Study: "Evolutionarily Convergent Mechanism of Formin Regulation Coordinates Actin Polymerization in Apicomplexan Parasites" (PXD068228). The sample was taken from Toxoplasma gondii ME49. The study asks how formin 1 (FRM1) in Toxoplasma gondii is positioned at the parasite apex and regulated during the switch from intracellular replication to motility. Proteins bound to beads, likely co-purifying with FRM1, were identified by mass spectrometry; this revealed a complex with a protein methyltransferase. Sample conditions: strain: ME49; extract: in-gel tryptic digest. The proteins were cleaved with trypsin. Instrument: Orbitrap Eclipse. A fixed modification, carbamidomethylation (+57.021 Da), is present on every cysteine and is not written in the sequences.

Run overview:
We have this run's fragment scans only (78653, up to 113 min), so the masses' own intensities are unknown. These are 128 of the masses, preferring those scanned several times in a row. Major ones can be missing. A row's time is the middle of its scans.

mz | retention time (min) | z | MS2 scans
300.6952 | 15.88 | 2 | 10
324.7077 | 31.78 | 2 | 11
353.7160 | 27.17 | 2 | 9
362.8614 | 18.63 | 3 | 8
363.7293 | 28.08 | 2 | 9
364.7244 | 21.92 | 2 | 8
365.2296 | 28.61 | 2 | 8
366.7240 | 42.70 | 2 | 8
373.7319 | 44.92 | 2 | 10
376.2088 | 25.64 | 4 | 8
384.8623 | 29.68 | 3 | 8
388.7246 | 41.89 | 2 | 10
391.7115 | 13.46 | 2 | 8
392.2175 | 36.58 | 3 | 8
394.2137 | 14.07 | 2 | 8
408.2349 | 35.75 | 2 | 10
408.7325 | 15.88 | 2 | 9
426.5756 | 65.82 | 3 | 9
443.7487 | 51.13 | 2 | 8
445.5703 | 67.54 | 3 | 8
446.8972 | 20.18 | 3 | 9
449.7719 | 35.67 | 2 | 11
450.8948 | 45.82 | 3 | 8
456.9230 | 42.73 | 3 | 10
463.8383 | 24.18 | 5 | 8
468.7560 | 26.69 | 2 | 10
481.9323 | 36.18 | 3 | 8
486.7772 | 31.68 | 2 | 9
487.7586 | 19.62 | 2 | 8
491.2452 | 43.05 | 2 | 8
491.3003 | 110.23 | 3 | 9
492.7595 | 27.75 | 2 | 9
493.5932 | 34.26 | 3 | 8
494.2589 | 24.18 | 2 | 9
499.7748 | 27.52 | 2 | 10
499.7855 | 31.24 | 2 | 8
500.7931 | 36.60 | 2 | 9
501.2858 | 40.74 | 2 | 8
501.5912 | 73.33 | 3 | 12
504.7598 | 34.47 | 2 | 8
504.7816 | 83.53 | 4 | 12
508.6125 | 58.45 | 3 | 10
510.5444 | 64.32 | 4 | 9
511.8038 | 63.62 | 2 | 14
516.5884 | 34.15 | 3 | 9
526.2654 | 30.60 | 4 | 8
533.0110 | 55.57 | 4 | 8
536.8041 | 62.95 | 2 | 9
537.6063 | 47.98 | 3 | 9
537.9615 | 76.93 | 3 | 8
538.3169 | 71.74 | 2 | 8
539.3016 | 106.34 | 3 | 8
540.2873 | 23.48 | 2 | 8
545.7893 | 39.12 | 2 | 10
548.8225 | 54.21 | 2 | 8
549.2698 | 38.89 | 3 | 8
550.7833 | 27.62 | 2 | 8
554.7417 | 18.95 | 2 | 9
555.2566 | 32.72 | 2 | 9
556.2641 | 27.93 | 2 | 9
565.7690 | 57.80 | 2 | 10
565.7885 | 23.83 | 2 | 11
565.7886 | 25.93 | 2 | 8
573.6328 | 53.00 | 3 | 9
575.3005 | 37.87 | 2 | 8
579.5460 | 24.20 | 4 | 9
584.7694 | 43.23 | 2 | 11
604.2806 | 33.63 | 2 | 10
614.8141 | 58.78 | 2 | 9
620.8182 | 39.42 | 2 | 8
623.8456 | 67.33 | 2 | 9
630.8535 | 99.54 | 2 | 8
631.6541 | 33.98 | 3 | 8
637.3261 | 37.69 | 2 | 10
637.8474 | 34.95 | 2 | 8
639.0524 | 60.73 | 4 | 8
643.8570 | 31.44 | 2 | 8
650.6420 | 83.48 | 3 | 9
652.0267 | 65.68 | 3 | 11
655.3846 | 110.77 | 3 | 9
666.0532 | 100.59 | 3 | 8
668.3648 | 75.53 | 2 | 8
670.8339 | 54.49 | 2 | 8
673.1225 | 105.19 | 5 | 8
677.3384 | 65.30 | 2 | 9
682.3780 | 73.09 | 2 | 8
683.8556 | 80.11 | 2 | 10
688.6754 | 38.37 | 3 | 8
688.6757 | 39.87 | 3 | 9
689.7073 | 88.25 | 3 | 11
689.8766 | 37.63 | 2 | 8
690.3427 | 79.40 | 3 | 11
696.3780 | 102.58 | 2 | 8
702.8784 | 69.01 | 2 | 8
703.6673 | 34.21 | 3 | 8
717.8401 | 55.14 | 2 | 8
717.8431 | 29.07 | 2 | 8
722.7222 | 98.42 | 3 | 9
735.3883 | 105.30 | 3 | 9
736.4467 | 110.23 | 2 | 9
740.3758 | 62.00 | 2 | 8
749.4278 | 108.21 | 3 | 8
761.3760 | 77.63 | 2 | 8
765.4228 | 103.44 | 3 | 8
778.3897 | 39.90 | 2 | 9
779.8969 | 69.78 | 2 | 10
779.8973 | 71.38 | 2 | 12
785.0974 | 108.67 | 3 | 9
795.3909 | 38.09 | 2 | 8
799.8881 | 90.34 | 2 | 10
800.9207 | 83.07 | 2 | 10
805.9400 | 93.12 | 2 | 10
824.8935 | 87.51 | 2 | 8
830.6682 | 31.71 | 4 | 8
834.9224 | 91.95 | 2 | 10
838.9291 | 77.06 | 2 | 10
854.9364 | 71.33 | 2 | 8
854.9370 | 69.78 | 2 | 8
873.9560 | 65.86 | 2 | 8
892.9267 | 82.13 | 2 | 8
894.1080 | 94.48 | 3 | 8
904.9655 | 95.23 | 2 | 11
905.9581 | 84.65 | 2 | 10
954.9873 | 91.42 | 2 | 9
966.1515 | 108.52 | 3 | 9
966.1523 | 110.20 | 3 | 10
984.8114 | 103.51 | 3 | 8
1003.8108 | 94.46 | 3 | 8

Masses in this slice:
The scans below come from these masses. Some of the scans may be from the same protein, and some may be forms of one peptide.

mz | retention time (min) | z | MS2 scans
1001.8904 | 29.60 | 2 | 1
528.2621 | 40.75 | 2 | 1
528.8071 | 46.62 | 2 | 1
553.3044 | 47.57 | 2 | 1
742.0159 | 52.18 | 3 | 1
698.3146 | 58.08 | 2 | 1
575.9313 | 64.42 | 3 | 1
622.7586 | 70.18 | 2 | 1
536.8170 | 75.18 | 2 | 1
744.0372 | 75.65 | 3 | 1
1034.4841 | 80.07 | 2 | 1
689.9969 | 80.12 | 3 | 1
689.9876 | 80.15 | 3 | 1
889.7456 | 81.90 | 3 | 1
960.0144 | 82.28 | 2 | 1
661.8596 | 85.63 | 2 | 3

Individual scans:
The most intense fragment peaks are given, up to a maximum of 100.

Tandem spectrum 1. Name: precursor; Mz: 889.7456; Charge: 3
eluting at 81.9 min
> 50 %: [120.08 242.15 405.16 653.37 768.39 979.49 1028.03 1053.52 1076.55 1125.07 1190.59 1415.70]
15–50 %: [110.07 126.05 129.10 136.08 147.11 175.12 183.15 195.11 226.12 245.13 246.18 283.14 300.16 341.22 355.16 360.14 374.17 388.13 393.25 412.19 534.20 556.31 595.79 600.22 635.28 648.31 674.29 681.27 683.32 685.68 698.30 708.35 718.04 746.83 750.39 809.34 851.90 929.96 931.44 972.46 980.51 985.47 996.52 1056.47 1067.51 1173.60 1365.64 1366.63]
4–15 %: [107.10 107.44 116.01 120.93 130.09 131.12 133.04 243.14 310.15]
Proposed peptide: CPFEFQGVSEAPQHGVEPDYFVK
Confidence: almost certain, 99%
Alternative assignments: -
From: Cysteine repeat modular protein B (TGRH88_015880, A0A7J6KC99)
Peak labels: 405.16 is b(3), 1053.52 is y(9), 768.39 is y(6), 979.49 is y(8)-NH3, 1190.59 is y(10), 120.08 is immonium F, 1415.70 is y(12), 929.96 is y(17)++, 226.12 is int. PQ, 129.10 is y(1)-H2O, 534.20 is b(4), 1067.51 is y(19)++, 851.90 is y(15)++, 136.08 is immonium Y, 1056.47 is b(19)++, 985.47 is y(18)-NH3++, 147.11 is y(1), 246.18 is y(2), 708.35 is y(12)++, 809.34 is b(6), 996.52 is y(8), 110.07 is immonium H, 245.13 is int. PF, 556.31 is y(4), 681.27 is b(5), 750.39 is y(6)-H2O, 595.79 is y(10)++, 393.25 is y(3), 374.17 is int. PFE, 130.09 is y(1)-NH3, 133.04 is a(1)

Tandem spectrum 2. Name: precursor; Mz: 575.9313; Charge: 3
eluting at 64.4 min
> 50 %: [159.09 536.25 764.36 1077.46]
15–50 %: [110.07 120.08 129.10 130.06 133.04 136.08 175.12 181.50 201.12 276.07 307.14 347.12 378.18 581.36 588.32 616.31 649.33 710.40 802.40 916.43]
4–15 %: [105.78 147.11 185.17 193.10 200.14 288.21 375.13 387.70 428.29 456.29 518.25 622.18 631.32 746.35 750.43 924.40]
Proposed peptide: KLDVCWCDLGTACK
Confidence: almost certain, 99%
Alternative assignments: -
From: Cysteine repeat modular protein B (TGRH88_015880, A0A7J6KC99)
Peak labels: 536.25 is y(5), 159.09 is immonium W, 1077.46 is b(8), 764.36 is y(7), 616.31 is b(5), 129.10 is y(1)-H2O, 307.14 is y(2), 649.33 is y(6), 133.04 is immonium C(cam), 802.40 is b(6), 347.12 is int. CW, 378.18 is y(3), 276.07 is int. CD, 588.32 is a(5), 375.13 is int. DVC, 456.29 is b(4), 147.11 is y(1), 746.35 is y(7)-H2O, 428.29 is a(4), 924.40 is y(8), 631.32 is y(6)-H2O, 622.18 is int. CWCD

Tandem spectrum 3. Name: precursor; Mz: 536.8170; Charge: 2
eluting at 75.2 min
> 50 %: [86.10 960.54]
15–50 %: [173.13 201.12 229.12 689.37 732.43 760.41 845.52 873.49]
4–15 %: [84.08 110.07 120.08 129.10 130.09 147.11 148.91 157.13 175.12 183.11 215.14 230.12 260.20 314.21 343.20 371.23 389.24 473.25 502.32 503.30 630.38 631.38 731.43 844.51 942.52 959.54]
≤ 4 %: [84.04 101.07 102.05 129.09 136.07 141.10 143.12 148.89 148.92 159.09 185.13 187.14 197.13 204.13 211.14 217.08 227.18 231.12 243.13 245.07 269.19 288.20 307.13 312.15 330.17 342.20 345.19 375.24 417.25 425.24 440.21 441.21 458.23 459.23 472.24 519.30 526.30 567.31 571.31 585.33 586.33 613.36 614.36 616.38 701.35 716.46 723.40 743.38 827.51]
Proposed peptide: IDLTQIELK
Confidence: almost certain, 99%
Alternative assignments: -
From: Cysteine repeat modular protein B (TGRH88_015880, A0A7J6KC99)
Peak labels: 86.10 is immonium L/I, 201.12 is a(2), 229.12 is b(2), 731.43 is y(6), 844.51 is y(7), 147.11 is y(1), 129.10 is y(1)-H2O, 260.20 is y(2), 959.54 is y(8), 389.24 is y(3), 502.32 is y(4), 630.38 is y(5), 343.20 is int. LTQ, 314.21 is a(3), 84.08 is immonium K-NH3, 130.09 is y(1)-NH3, 371.23 is y(3)-H2O, 101.07 is immonium Q, 472.24 is int. TQIE, 102.05 is immonium E, 84.04 is immonium E-H2O, 342.20 is b(3), 330.17 is int. DLT, 458.23 is int. DLTQ, 571.31 is b(5), 425.24 is b(4)-H2O, 312.15 is int. DLT-H2O

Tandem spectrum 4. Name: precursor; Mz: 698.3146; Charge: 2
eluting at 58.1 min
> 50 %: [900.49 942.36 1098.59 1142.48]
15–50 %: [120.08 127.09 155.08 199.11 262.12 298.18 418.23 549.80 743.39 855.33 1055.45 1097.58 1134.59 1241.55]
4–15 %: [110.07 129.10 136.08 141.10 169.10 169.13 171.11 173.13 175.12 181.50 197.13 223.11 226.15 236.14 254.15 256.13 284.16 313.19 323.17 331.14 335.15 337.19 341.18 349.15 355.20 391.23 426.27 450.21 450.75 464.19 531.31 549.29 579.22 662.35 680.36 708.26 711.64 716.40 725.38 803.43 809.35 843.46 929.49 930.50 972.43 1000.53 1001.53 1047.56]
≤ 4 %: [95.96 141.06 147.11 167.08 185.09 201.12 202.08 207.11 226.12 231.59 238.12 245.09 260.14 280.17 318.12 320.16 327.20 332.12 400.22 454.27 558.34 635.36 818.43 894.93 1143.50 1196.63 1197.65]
Proposed peptide: GPVSLSFEDECR
Confidence: almost certain, 99%
Alternative assignments: -
From: Cysteine repeat modular protein B (TGRH88_015880, A0A7J6KC99)
Peak labels: 1142.48 is y(9), 942.36 is y(7), 155.08 is b(2), 1055.45 is y(8), 120.08 is immonium F, 855.33 is y(6), 127.09 is a(2), 1241.55 is y(10), 464.19 is y(3), 708.26 is y(5), 175.12 is y(1), 335.15 is y(2), 226.15 is a(3), 254.15 is b(3), 341.18 is b(4), 579.22 is y(4), 323.17 is b(4)-H2O, 284.16 is int. PVS, 313.19 is a(4), 426.27 is a(5), 236.14 is b(3)-H2O, 318.12 is y(2)-NH3, 454.27 is b(5)
Probable second peptide in the scan: TPVPASVPDLPSSK, 2+, precursor 697.88. Ions: 147.11 is y(1), 199.11 is b(2), 298.18 is b(3), 418.23 is y(4), 531.31 is y(5), 743.39 is y(7), 929.49 is y(9), 1000.53 is y(10), 1097.58 is y(11)

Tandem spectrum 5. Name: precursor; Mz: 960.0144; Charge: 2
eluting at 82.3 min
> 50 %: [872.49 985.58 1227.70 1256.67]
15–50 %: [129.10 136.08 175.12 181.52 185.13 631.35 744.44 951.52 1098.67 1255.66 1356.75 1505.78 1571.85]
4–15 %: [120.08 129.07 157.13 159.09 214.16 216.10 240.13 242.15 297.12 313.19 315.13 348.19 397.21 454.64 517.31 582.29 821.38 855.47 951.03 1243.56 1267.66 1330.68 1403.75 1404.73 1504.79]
Proposed peptide: AIYSQEEILQINTGAIR
Confidence: almost certain, 99%
Alternative assignments: -
From: Cysteine repeat modular protein B (TGRH88_015880, A0A7J6KC99)
Peak labels: 985.58 is y(9), 872.49 is y(8), 1227.70 is y(11), 1356.75 is y(12), 1098.67 is y(10), 744.44 is y(7), 136.08 is immonium Y, 631.35 is y(6), 1571.85 is y(14), 175.12 is y(1), 185.13 is b(2), 216.10 is int. SQ, 242.15 is int. LQ, 855.47 is y(8)-NH3, 157.13 is a(2), 821.38 is b(7), 517.31 is y(5), 129.07 is int. GA, 348.19 is b(3), 214.16 is int. LQ-CO

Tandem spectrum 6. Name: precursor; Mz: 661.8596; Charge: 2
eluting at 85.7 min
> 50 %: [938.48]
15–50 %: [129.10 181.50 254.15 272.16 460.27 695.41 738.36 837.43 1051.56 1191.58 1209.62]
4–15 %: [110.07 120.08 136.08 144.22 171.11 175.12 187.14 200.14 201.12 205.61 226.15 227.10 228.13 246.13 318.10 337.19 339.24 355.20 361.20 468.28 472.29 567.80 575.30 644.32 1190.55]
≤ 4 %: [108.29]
Proposed peptide: IGTLTVYDVWR
Confidence: almost certain, 99%
Alternative assignments: -
From: Cysteine repeat modular protein B (TGRH88_015880, A0A7J6KC99)
Peak labels: 938.48 is y(7), 738.36 is y(5), 837.43 is y(6), 1209.62 is y(10), 1051.56 is y(8), 272.16 is b(3), 460.27 is y(3), 254.15 is b(3)-H2O, 136.08 is immonium Y, 575.30 is y(4), 171.11 is b(2), 567.80 is y(9)-H2O++, 468.28 is b(5)-H2O, 175.12 is y(1), 361.20 is y(2), 201.12 is int. TV

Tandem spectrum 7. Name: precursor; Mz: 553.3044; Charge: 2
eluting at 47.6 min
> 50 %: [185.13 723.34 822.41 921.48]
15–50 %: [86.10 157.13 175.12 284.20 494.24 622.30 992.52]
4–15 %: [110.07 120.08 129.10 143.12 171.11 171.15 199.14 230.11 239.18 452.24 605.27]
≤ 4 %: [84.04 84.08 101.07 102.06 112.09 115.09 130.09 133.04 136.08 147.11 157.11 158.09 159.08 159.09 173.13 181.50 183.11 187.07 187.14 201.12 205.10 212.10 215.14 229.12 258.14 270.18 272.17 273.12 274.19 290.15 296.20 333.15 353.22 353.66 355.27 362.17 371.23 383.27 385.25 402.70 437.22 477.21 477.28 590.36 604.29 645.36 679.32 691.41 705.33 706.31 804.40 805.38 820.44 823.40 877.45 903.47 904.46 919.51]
Proposed peptide: IAVVTQGFDR
Confidence: almost certain, 99%
Alternative assignments: -
From: Cysteine repeat modular protein B (TGRH88_015880, A0A7J6KC99)
Peak labels: 723.34 is y(6), 822.41 is y(7), 921.48 is y(8), 185.13 is b(2), 86.10 is immonium L/I, 992.52 is y(9), 157.13 is a(2), 284.20 is b(3), 175.12 is y(1), 494.24 is y(4), 622.30 is y(5), 171.15 is int. VV-CO, 199.14 is int. VV, 605.27 is y(5)-NH3, 120.08 is immonium F, 143.12 is int. AV-CO, 171.11 is int. AV, 230.11 is int. TQ, 452.24 is y(8)-H2O++, 362.17 is y(6)++, 402.70 is y(7)-H2O++, 804.40 is y(7)-H2O, 705.33 is y(6)-H2O, 201.12 is int. VT, 805.38 is y(7)-NH3, 355.27 is a(4), 437.22 is y(3), 270.18 is int. AVV, 706.31 is y(6)-NH3, 84.04 is immonium Q-NH3, 273.12 is y(2)-NH3, 173.13 is int. VT-CO, 903.47 is y(8)-H2O, 604.29 is y(5)-H2O, 383.27 is b(4), 101.07 is immonium Q, 477.21 is y(4)-NH3, 112.09 is immonium R-NH3, 290.15 is y(2), 158.09 is y(1)-NH3, 353.66 is y(6)-NH3++, 904.46 is y(8)-NH3, 371.23 is int. AVVT, 212.10 is int. TQ-H2O, 183.11 is int. VT-H2O

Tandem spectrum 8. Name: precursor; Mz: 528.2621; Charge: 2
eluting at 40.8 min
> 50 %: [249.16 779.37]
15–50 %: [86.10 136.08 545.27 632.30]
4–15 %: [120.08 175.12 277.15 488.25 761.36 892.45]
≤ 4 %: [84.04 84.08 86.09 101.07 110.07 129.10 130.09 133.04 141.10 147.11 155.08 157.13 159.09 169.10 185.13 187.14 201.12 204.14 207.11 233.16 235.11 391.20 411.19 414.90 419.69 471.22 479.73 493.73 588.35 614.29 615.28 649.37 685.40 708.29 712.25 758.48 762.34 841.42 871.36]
Proposed peptide: YIFSGPSER
Confidence: almost certain, 99%
Alternative assignments: -
From: Cysteine repeat modular protein B (TGRH88_015880, A0A7J6KC99)
Peak labels: 779.37 is y(7), 249.16 is a(2), 136.08 is immonium Y, 632.30 is y(6), 86.10 is immonium L/I, 545.27 is y(5), 277.15 is b(2), 120.08 is immonium F, 175.12 is y(1), 892.45 is y(8), 488.25 is y(4), 761.36 is y(7)-H2O, 762.34 is y(7)-NH3, 207.11 is int. FS-CO, 235.11 is int. FS, 471.22 is y(4)-NH3, 84.04 is immonium E-H2O, 615.28 is y(6)-NH3, 614.29 is y(6)-H2O, 155.08 is int. GP, 391.20 is y(3)

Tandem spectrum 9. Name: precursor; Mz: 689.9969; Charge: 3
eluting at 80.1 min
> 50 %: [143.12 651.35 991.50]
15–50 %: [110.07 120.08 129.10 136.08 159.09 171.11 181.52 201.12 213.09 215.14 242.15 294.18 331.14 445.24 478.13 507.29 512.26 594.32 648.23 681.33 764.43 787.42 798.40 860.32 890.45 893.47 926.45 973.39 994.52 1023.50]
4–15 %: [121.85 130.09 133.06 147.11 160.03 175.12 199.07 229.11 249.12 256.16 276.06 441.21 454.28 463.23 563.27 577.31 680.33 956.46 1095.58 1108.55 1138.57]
Proposed peptide: AVDCSDPDLTTELGSGGVFK
Confidence: highly likely, 90%
Alternative assignments: -
From: Cysteine repeat modular protein B (TGRH88_015880, A0A7J6KC99)
Peak labels: 651.35 is y(7), 143.12 is a(2), 764.43 is y(8), 171.11 is b(2), 120.08 is immonium F, 294.18 is y(2), 215.14 is int. LT, 860.32 is b(8), 893.47 is y(9), 973.39 is b(9), 213.09 is int. DP, 594.32 is y(6), 994.52 is y(10), 478.13 is int. DCSD, 648.23 is b(6), 129.10 is y(1)-H2O, 507.29 is y(5), 147.11 is y(1), 1095.58 is y(11), 130.09 is y(1)-NH3, 276.06 is int. DC

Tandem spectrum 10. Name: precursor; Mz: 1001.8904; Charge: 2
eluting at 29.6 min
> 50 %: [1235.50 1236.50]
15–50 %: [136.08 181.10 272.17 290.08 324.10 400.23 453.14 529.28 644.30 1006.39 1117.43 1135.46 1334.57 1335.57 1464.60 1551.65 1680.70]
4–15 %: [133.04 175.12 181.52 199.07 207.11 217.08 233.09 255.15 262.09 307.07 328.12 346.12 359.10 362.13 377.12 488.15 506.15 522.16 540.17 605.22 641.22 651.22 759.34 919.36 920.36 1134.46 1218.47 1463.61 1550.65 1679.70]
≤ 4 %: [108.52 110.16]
Proposed peptide: YCESEVTQSCDDEGAPR
Confidence: almost certain, 99%
Alternative assignments: -
From: Cysteine repeat modular protein B (TGRH88_015880, A0A7J6KC99)
Peak labels: 1235.50 is y(11), 1006.39 is y(9), 324.10 is b(2), 136.08 is immonium Y, 400.23 is y(4), 529.28 is y(5), 1334.57 is y(12), 644.30 is y(6), 1117.43 is y(10)-NH3, 290.08 is int. CE, 272.17 is y(2), 453.14 is b(3), 1135.46 is y(10) isotope, 1134.46 is y(10), 920.36 is y(16)++, 255.15 is y(2)-NH3, 1550.65 is y(14), 377.12 is int. CES, 919.36 is y(8), 328.12 is int. ESE-H2O, 759.34 is y(7), 506.15 is int. CESE, 346.12 is int. ESE, 175.12 is y(1), 651.22 is b(5)-H2O, 522.16 is b(4)-H2O, 359.10 is int. CES-H2O, 1218.47 is y(11)-NH3, 1463.61 is y(13), 1679.70 is y(15), 540.17 is b(4), 217.08 is int. ES, 133.04 is immonium C(cam), 199.07 is int. ES-H2O, 262.09 is int. CE-CO

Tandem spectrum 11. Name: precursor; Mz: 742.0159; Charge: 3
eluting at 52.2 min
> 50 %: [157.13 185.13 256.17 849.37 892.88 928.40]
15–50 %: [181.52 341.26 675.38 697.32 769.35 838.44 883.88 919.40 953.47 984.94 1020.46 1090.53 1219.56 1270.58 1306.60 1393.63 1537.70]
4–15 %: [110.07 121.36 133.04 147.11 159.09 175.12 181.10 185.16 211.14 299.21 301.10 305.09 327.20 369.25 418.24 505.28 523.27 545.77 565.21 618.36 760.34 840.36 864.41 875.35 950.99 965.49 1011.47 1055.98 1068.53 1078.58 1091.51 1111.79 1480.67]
Proposed peptide: LAALASCGSSSEHDYGLSSGVR
Confidence: almost certain, 99%
Alternative assignments: -
From: Cysteine repeat modular protein B (TGRH88_015880, A0A7J6KC99)
Peak labels: 185.13 is b(2), 928.40 is y(18)++, 892.88 is y(17)++, 256.17 is b(3), 849.37 is y(16)++, 157.13 is a(2), 1090.53 is y(10), 838.44 is y(8), 953.47 is y(9), 769.35 is y(15)++, 675.38 is y(7), 1537.70 is y(15), 883.88 is y(17)-H2O++, 1020.46 is y(20)++, 919.40 is y(18)-H2O++, 1306.60 is y(12), 984.94 is y(19)++, 697.32 is y(13)++, 341.26 is a(4), 1219.56 is y(11), 1393.63 is y(13), 327.20 is int. AALA, 175.12 is y(1), 505.28 is y(5), 110.07 is immonium H, 418.24 is y(4), 1055.98 is y(21)++, 369.25 is b(4), 840.36 is y(16)-H2O++, 618.36 is y(6), 760.34 is y(15)-H2O++, 1480.67 is y(14), 545.77 is y(10)++, 305.09 is int. SCG, 133.04 is immonium C(cam)

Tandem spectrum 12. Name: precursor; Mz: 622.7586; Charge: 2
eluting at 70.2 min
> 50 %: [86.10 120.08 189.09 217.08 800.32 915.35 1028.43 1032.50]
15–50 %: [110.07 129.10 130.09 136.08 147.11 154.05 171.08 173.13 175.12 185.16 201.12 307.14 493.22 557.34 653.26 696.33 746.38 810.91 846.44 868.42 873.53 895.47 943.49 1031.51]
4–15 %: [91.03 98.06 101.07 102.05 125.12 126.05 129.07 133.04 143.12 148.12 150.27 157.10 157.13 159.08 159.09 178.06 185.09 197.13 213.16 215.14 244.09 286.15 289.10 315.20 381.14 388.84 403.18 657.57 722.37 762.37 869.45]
Proposed peptide: SELDFCWCK
Confidence: almost certain, 99%
Alternative assignments: -
From: Cysteine repeat modular protein B (TGRH88_015880, A0A7J6KC99)
Peak labels: 217.08 is b(2), 189.09 is a(2), 1028.43 is y(7), 915.35 is y(6), 86.10 is immonium L/I, 800.32 is y(5), 120.08 is immonium F, 307.14 is y(2), 493.22 is y(3), 653.26 is y(4), 147.11 is y(1), 129.10 is y(1)-H2O, 130.09 is y(1)-NH3, 133.04 is immonium C(cam), 159.09 is immonium W, 102.05 is immonium E

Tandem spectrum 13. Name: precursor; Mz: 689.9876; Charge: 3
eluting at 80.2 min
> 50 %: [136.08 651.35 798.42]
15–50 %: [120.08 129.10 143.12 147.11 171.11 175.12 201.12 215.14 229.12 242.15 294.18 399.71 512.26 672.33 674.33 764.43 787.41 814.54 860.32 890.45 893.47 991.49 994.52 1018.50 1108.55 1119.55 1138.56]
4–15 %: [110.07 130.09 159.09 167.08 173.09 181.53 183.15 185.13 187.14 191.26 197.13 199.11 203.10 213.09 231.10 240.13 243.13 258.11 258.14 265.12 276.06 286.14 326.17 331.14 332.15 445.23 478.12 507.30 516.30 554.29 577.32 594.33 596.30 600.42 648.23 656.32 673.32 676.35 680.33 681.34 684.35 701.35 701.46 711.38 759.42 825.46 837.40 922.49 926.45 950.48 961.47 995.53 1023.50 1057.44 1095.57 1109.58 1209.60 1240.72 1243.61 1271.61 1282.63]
Same precursor as scan 9 and at about the same time. Recurring here: that scan's y(2), y(5), y(6), y(7), y(8), y(9), y(10) and y(11).
Proposed peptide: AVDCSDPDLTTELGSGGVFK
Confidence: almost certain, 99%
Alternative assignments: -
From: Cysteine repeat modular protein B (TGRH88_015880, A0A7J6KC99)
Peak labels: 651.35 is y(7), 143.12 is a(2), 764.43 is y(8), 171.11 is b(2), 129.10 is y(1)-H2O, 120.08 is immonium F, 994.52 is y(10), 860.32 is b(8), 294.18 is y(2), 893.47 is y(9), 147.11 is y(1), 332.15 is int. TTE, 130.09 is y(1)-NH3, 478.12 is int. DCSD, 445.23 is int. LTTE, 648.23 is b(6), 594.33 is y(6), 1095.57 is y(11), 507.30 is y(5), 197.13 is y(3)++, 286.14 is b(3), 258.14 is a(3), 326.17 is y(7)++
Probable second peptide in the scan: REGIMSLYTGYPTYYVR, 3+, precursor 690.34. Ions: 175.12 is y(1), 674.33 is b(6), 787.41 is b(7), 798.42 is y(6), 1018.50 is y(8), 1108.55 is b(10), 1119.55 is y(9), 1271.61 is b(11)

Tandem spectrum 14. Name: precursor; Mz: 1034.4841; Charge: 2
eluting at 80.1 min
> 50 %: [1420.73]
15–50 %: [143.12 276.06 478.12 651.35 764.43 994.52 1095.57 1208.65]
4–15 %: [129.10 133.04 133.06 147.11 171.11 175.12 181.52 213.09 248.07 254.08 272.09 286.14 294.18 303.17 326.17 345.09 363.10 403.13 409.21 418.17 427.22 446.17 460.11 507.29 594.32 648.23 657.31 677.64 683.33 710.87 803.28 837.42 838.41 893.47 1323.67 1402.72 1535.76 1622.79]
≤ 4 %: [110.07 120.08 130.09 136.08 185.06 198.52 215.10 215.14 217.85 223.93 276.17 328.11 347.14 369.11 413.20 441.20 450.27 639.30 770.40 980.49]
The same neutral mass as scan 13, in a different charge state and at about the same time. The peaks in common include that scan's y(2), y(5), y(6), y(7), y(8), y(9), y(10) and y(11).
Proposed peptide: AVDCSDPDLTTELGSGGVFK
Confidence: almost certain, 99%
Alternative assignments: -
From: Cysteine repeat modular protein B (TGRH88_015880, A0A7J6KC99)
Peak labels: 1420.73 is y(14), 651.35 is y(7), 1095.57 is y(11), 764.43 is y(8), 276.06 is int. DC, 994.52 is y(10), 478.12 is int. DCSD, 1208.65 is y(12), 143.12 is a(2), 294.18 is y(2), 171.11 is b(2), 594.32 is y(6), 286.14 is b(3), 893.47 is y(9), 213.09 is int. DP, 363.10 is int. DCS, 1402.72 is y(14)-H2O, 1535.76 is y(15), 248.07 is int. CS, 345.09 is int. DCS-H2O, 1622.79 is y(16), 648.23 is b(6), 507.29 is y(5), 326.17 is int. PDL, 147.11 is y(1), 427.22 is int. PDLT, 657.31 is int. PDLTTE, 133.04 is immonium C(cam), 129.10 is y(1)-H2O, 710.87 is y(14)++, 418.17 is a(4), 446.17 is b(4), 328.11 is int. DPD, 450.27 is y(4), 441.20 is int. DPDL, 215.10 is int. VD, 276.17 is y(2)-H2O, 120.08 is immonium F, 215.14 is int. LT, 130.09 is y(1)-NH3

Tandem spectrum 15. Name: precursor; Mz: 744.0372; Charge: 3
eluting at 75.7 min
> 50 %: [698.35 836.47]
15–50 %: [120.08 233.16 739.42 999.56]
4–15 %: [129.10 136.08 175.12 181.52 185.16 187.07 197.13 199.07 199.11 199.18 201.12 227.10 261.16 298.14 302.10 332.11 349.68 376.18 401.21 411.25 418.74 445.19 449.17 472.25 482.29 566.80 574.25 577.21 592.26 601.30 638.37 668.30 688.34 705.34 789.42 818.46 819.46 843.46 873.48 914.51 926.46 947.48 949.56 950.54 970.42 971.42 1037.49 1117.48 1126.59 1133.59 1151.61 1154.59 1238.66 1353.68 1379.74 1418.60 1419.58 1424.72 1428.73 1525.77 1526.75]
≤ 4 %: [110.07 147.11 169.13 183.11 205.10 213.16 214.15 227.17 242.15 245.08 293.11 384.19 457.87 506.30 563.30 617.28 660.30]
Proposed peptide: FIDTDITADSSDIPTGVAHVR
Confidence: almost certain, 99%
Alternative assignments: -
From: Cysteine repeat modular protein B (TGRH88_015880, A0A7J6KC99)
Peak labels: 836.47 is y(8), 120.08 is immonium F, 233.16 is a(2), 739.42 is y(7), 175.12 is y(1), 949.56 is y(9), 638.37 is y(6), 332.11 is int. DTD, 261.16 is b(2), 418.74 is y(8)++, 1238.66 is y(12), 1353.68 is y(13), 1133.59 is y(11)-H2O, 376.18 is b(3), 445.19 is int. IDTD, 1525.77 is y(15), 1151.61 is y(11), 199.11 is int. PT, 187.07 is int. AD, 705.34 is b(6), 411.25 is y(3), 482.29 is y(4), 592.26 is b(5), 819.46 is y(8)-NH3, 1424.72 is y(14), 574.25 is b(5)-H2O, 818.46 is y(8)-H2O, 563.30 is int. PTGVAH, 110.07 is immonium H

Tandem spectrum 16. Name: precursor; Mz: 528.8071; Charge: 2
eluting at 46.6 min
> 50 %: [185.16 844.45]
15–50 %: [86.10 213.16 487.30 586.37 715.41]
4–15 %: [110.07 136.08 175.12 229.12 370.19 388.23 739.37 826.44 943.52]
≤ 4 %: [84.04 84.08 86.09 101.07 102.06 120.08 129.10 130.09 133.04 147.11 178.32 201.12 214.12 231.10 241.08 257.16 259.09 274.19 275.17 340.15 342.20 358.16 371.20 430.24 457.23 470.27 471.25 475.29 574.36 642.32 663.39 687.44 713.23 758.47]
Proposed peptide: LVEEVVNVR
Confidence: almost certain, 99%
Alternative assignments: -
From: Cysteine repeat modular protein B (TGRH88_015880, A0A7J6KC99)
Peak labels: 844.45 is y(7), 185.16 is a(2), 86.10 is immonium L/I, 715.41 is y(6), 586.37 is y(5), 213.16 is b(2), 487.30 is y(4), 388.23 is y(3), 943.52 is y(8), 826.44 is y(7)-H2O, 175.12 is y(1), 229.12 is int. VE, 358.16 is int. VEE, 84.04 is immonium E-H2O, 201.12 is int. VE-CO, 342.20 is b(3), 259.09 is int. EE, 471.25 is b(4), 274.19 is y(2), 457.23 is int. VEEV, 214.12 is int. VN, 231.10 is int. EE-CO, 371.20 is y(3)-NH3, 241.08 is int. EE-H2O, 257.16 is y(2)-NH3, 102.06 is immonium E, 340.15 is int. VEE-H2O, 470.27 is y(4)-NH3

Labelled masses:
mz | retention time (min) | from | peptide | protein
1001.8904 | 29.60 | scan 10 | YCESEVTQSCDDEGAPR | TGRH88_015880
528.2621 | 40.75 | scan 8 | YIFSGPSER | TGRH88_015880
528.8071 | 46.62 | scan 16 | LVEEVVNVR | TGRH88_015880
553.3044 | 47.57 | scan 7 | IAVVTQGFDR | TGRH88_015880
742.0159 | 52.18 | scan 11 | LAALASCGSSSEHDYGLSSGVR | TGRH88_015880
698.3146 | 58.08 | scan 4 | GPVSLSFEDECR | TGRH88_015880
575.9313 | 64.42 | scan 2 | KLDVCWCDLGTACK | TGRH88_015880
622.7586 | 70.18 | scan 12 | SELDFCWCK | TGRH88_015880
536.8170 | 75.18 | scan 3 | IDLTQIELK | TGRH88_015880
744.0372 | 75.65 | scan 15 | FIDTDITADSSDIPTGVAHVR | TGRH88_015880
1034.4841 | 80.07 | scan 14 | AVDCSDPDLTTELGSGGVFK | TGRH88_015880
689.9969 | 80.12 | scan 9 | AVDCSDPDLTTELGSGGVFK | TGRH88_015880
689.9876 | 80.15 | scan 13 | AVDCSDPDLTTELGSGGVFK | TGRH88_015880
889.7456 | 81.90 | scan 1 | CPFEFQGVSEAPQHGVEPDYFVK | TGRH88_015880
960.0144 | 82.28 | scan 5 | AIYSQEEILQINTGAIR | TGRH88_015880
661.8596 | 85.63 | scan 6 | IGTLTVYDVWR | TGRH88_015880

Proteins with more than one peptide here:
- Scans 1, 2, 3, 4, 5, 6, 7, 8, 9, 10, 11, 12, 13, 14, 15 and 16: 14 peptides of Cysteine repeat modular protein B (TGRH88_015880, A0A7J6KC99). These scans cover residues 3143-3162, 3505-3535, 3569-3599, 3630-3652, 3748-3758, 3825-3862, 3882-3903, 3929-3937, 3985-3993 and 4066-4074 of its 7603 residues.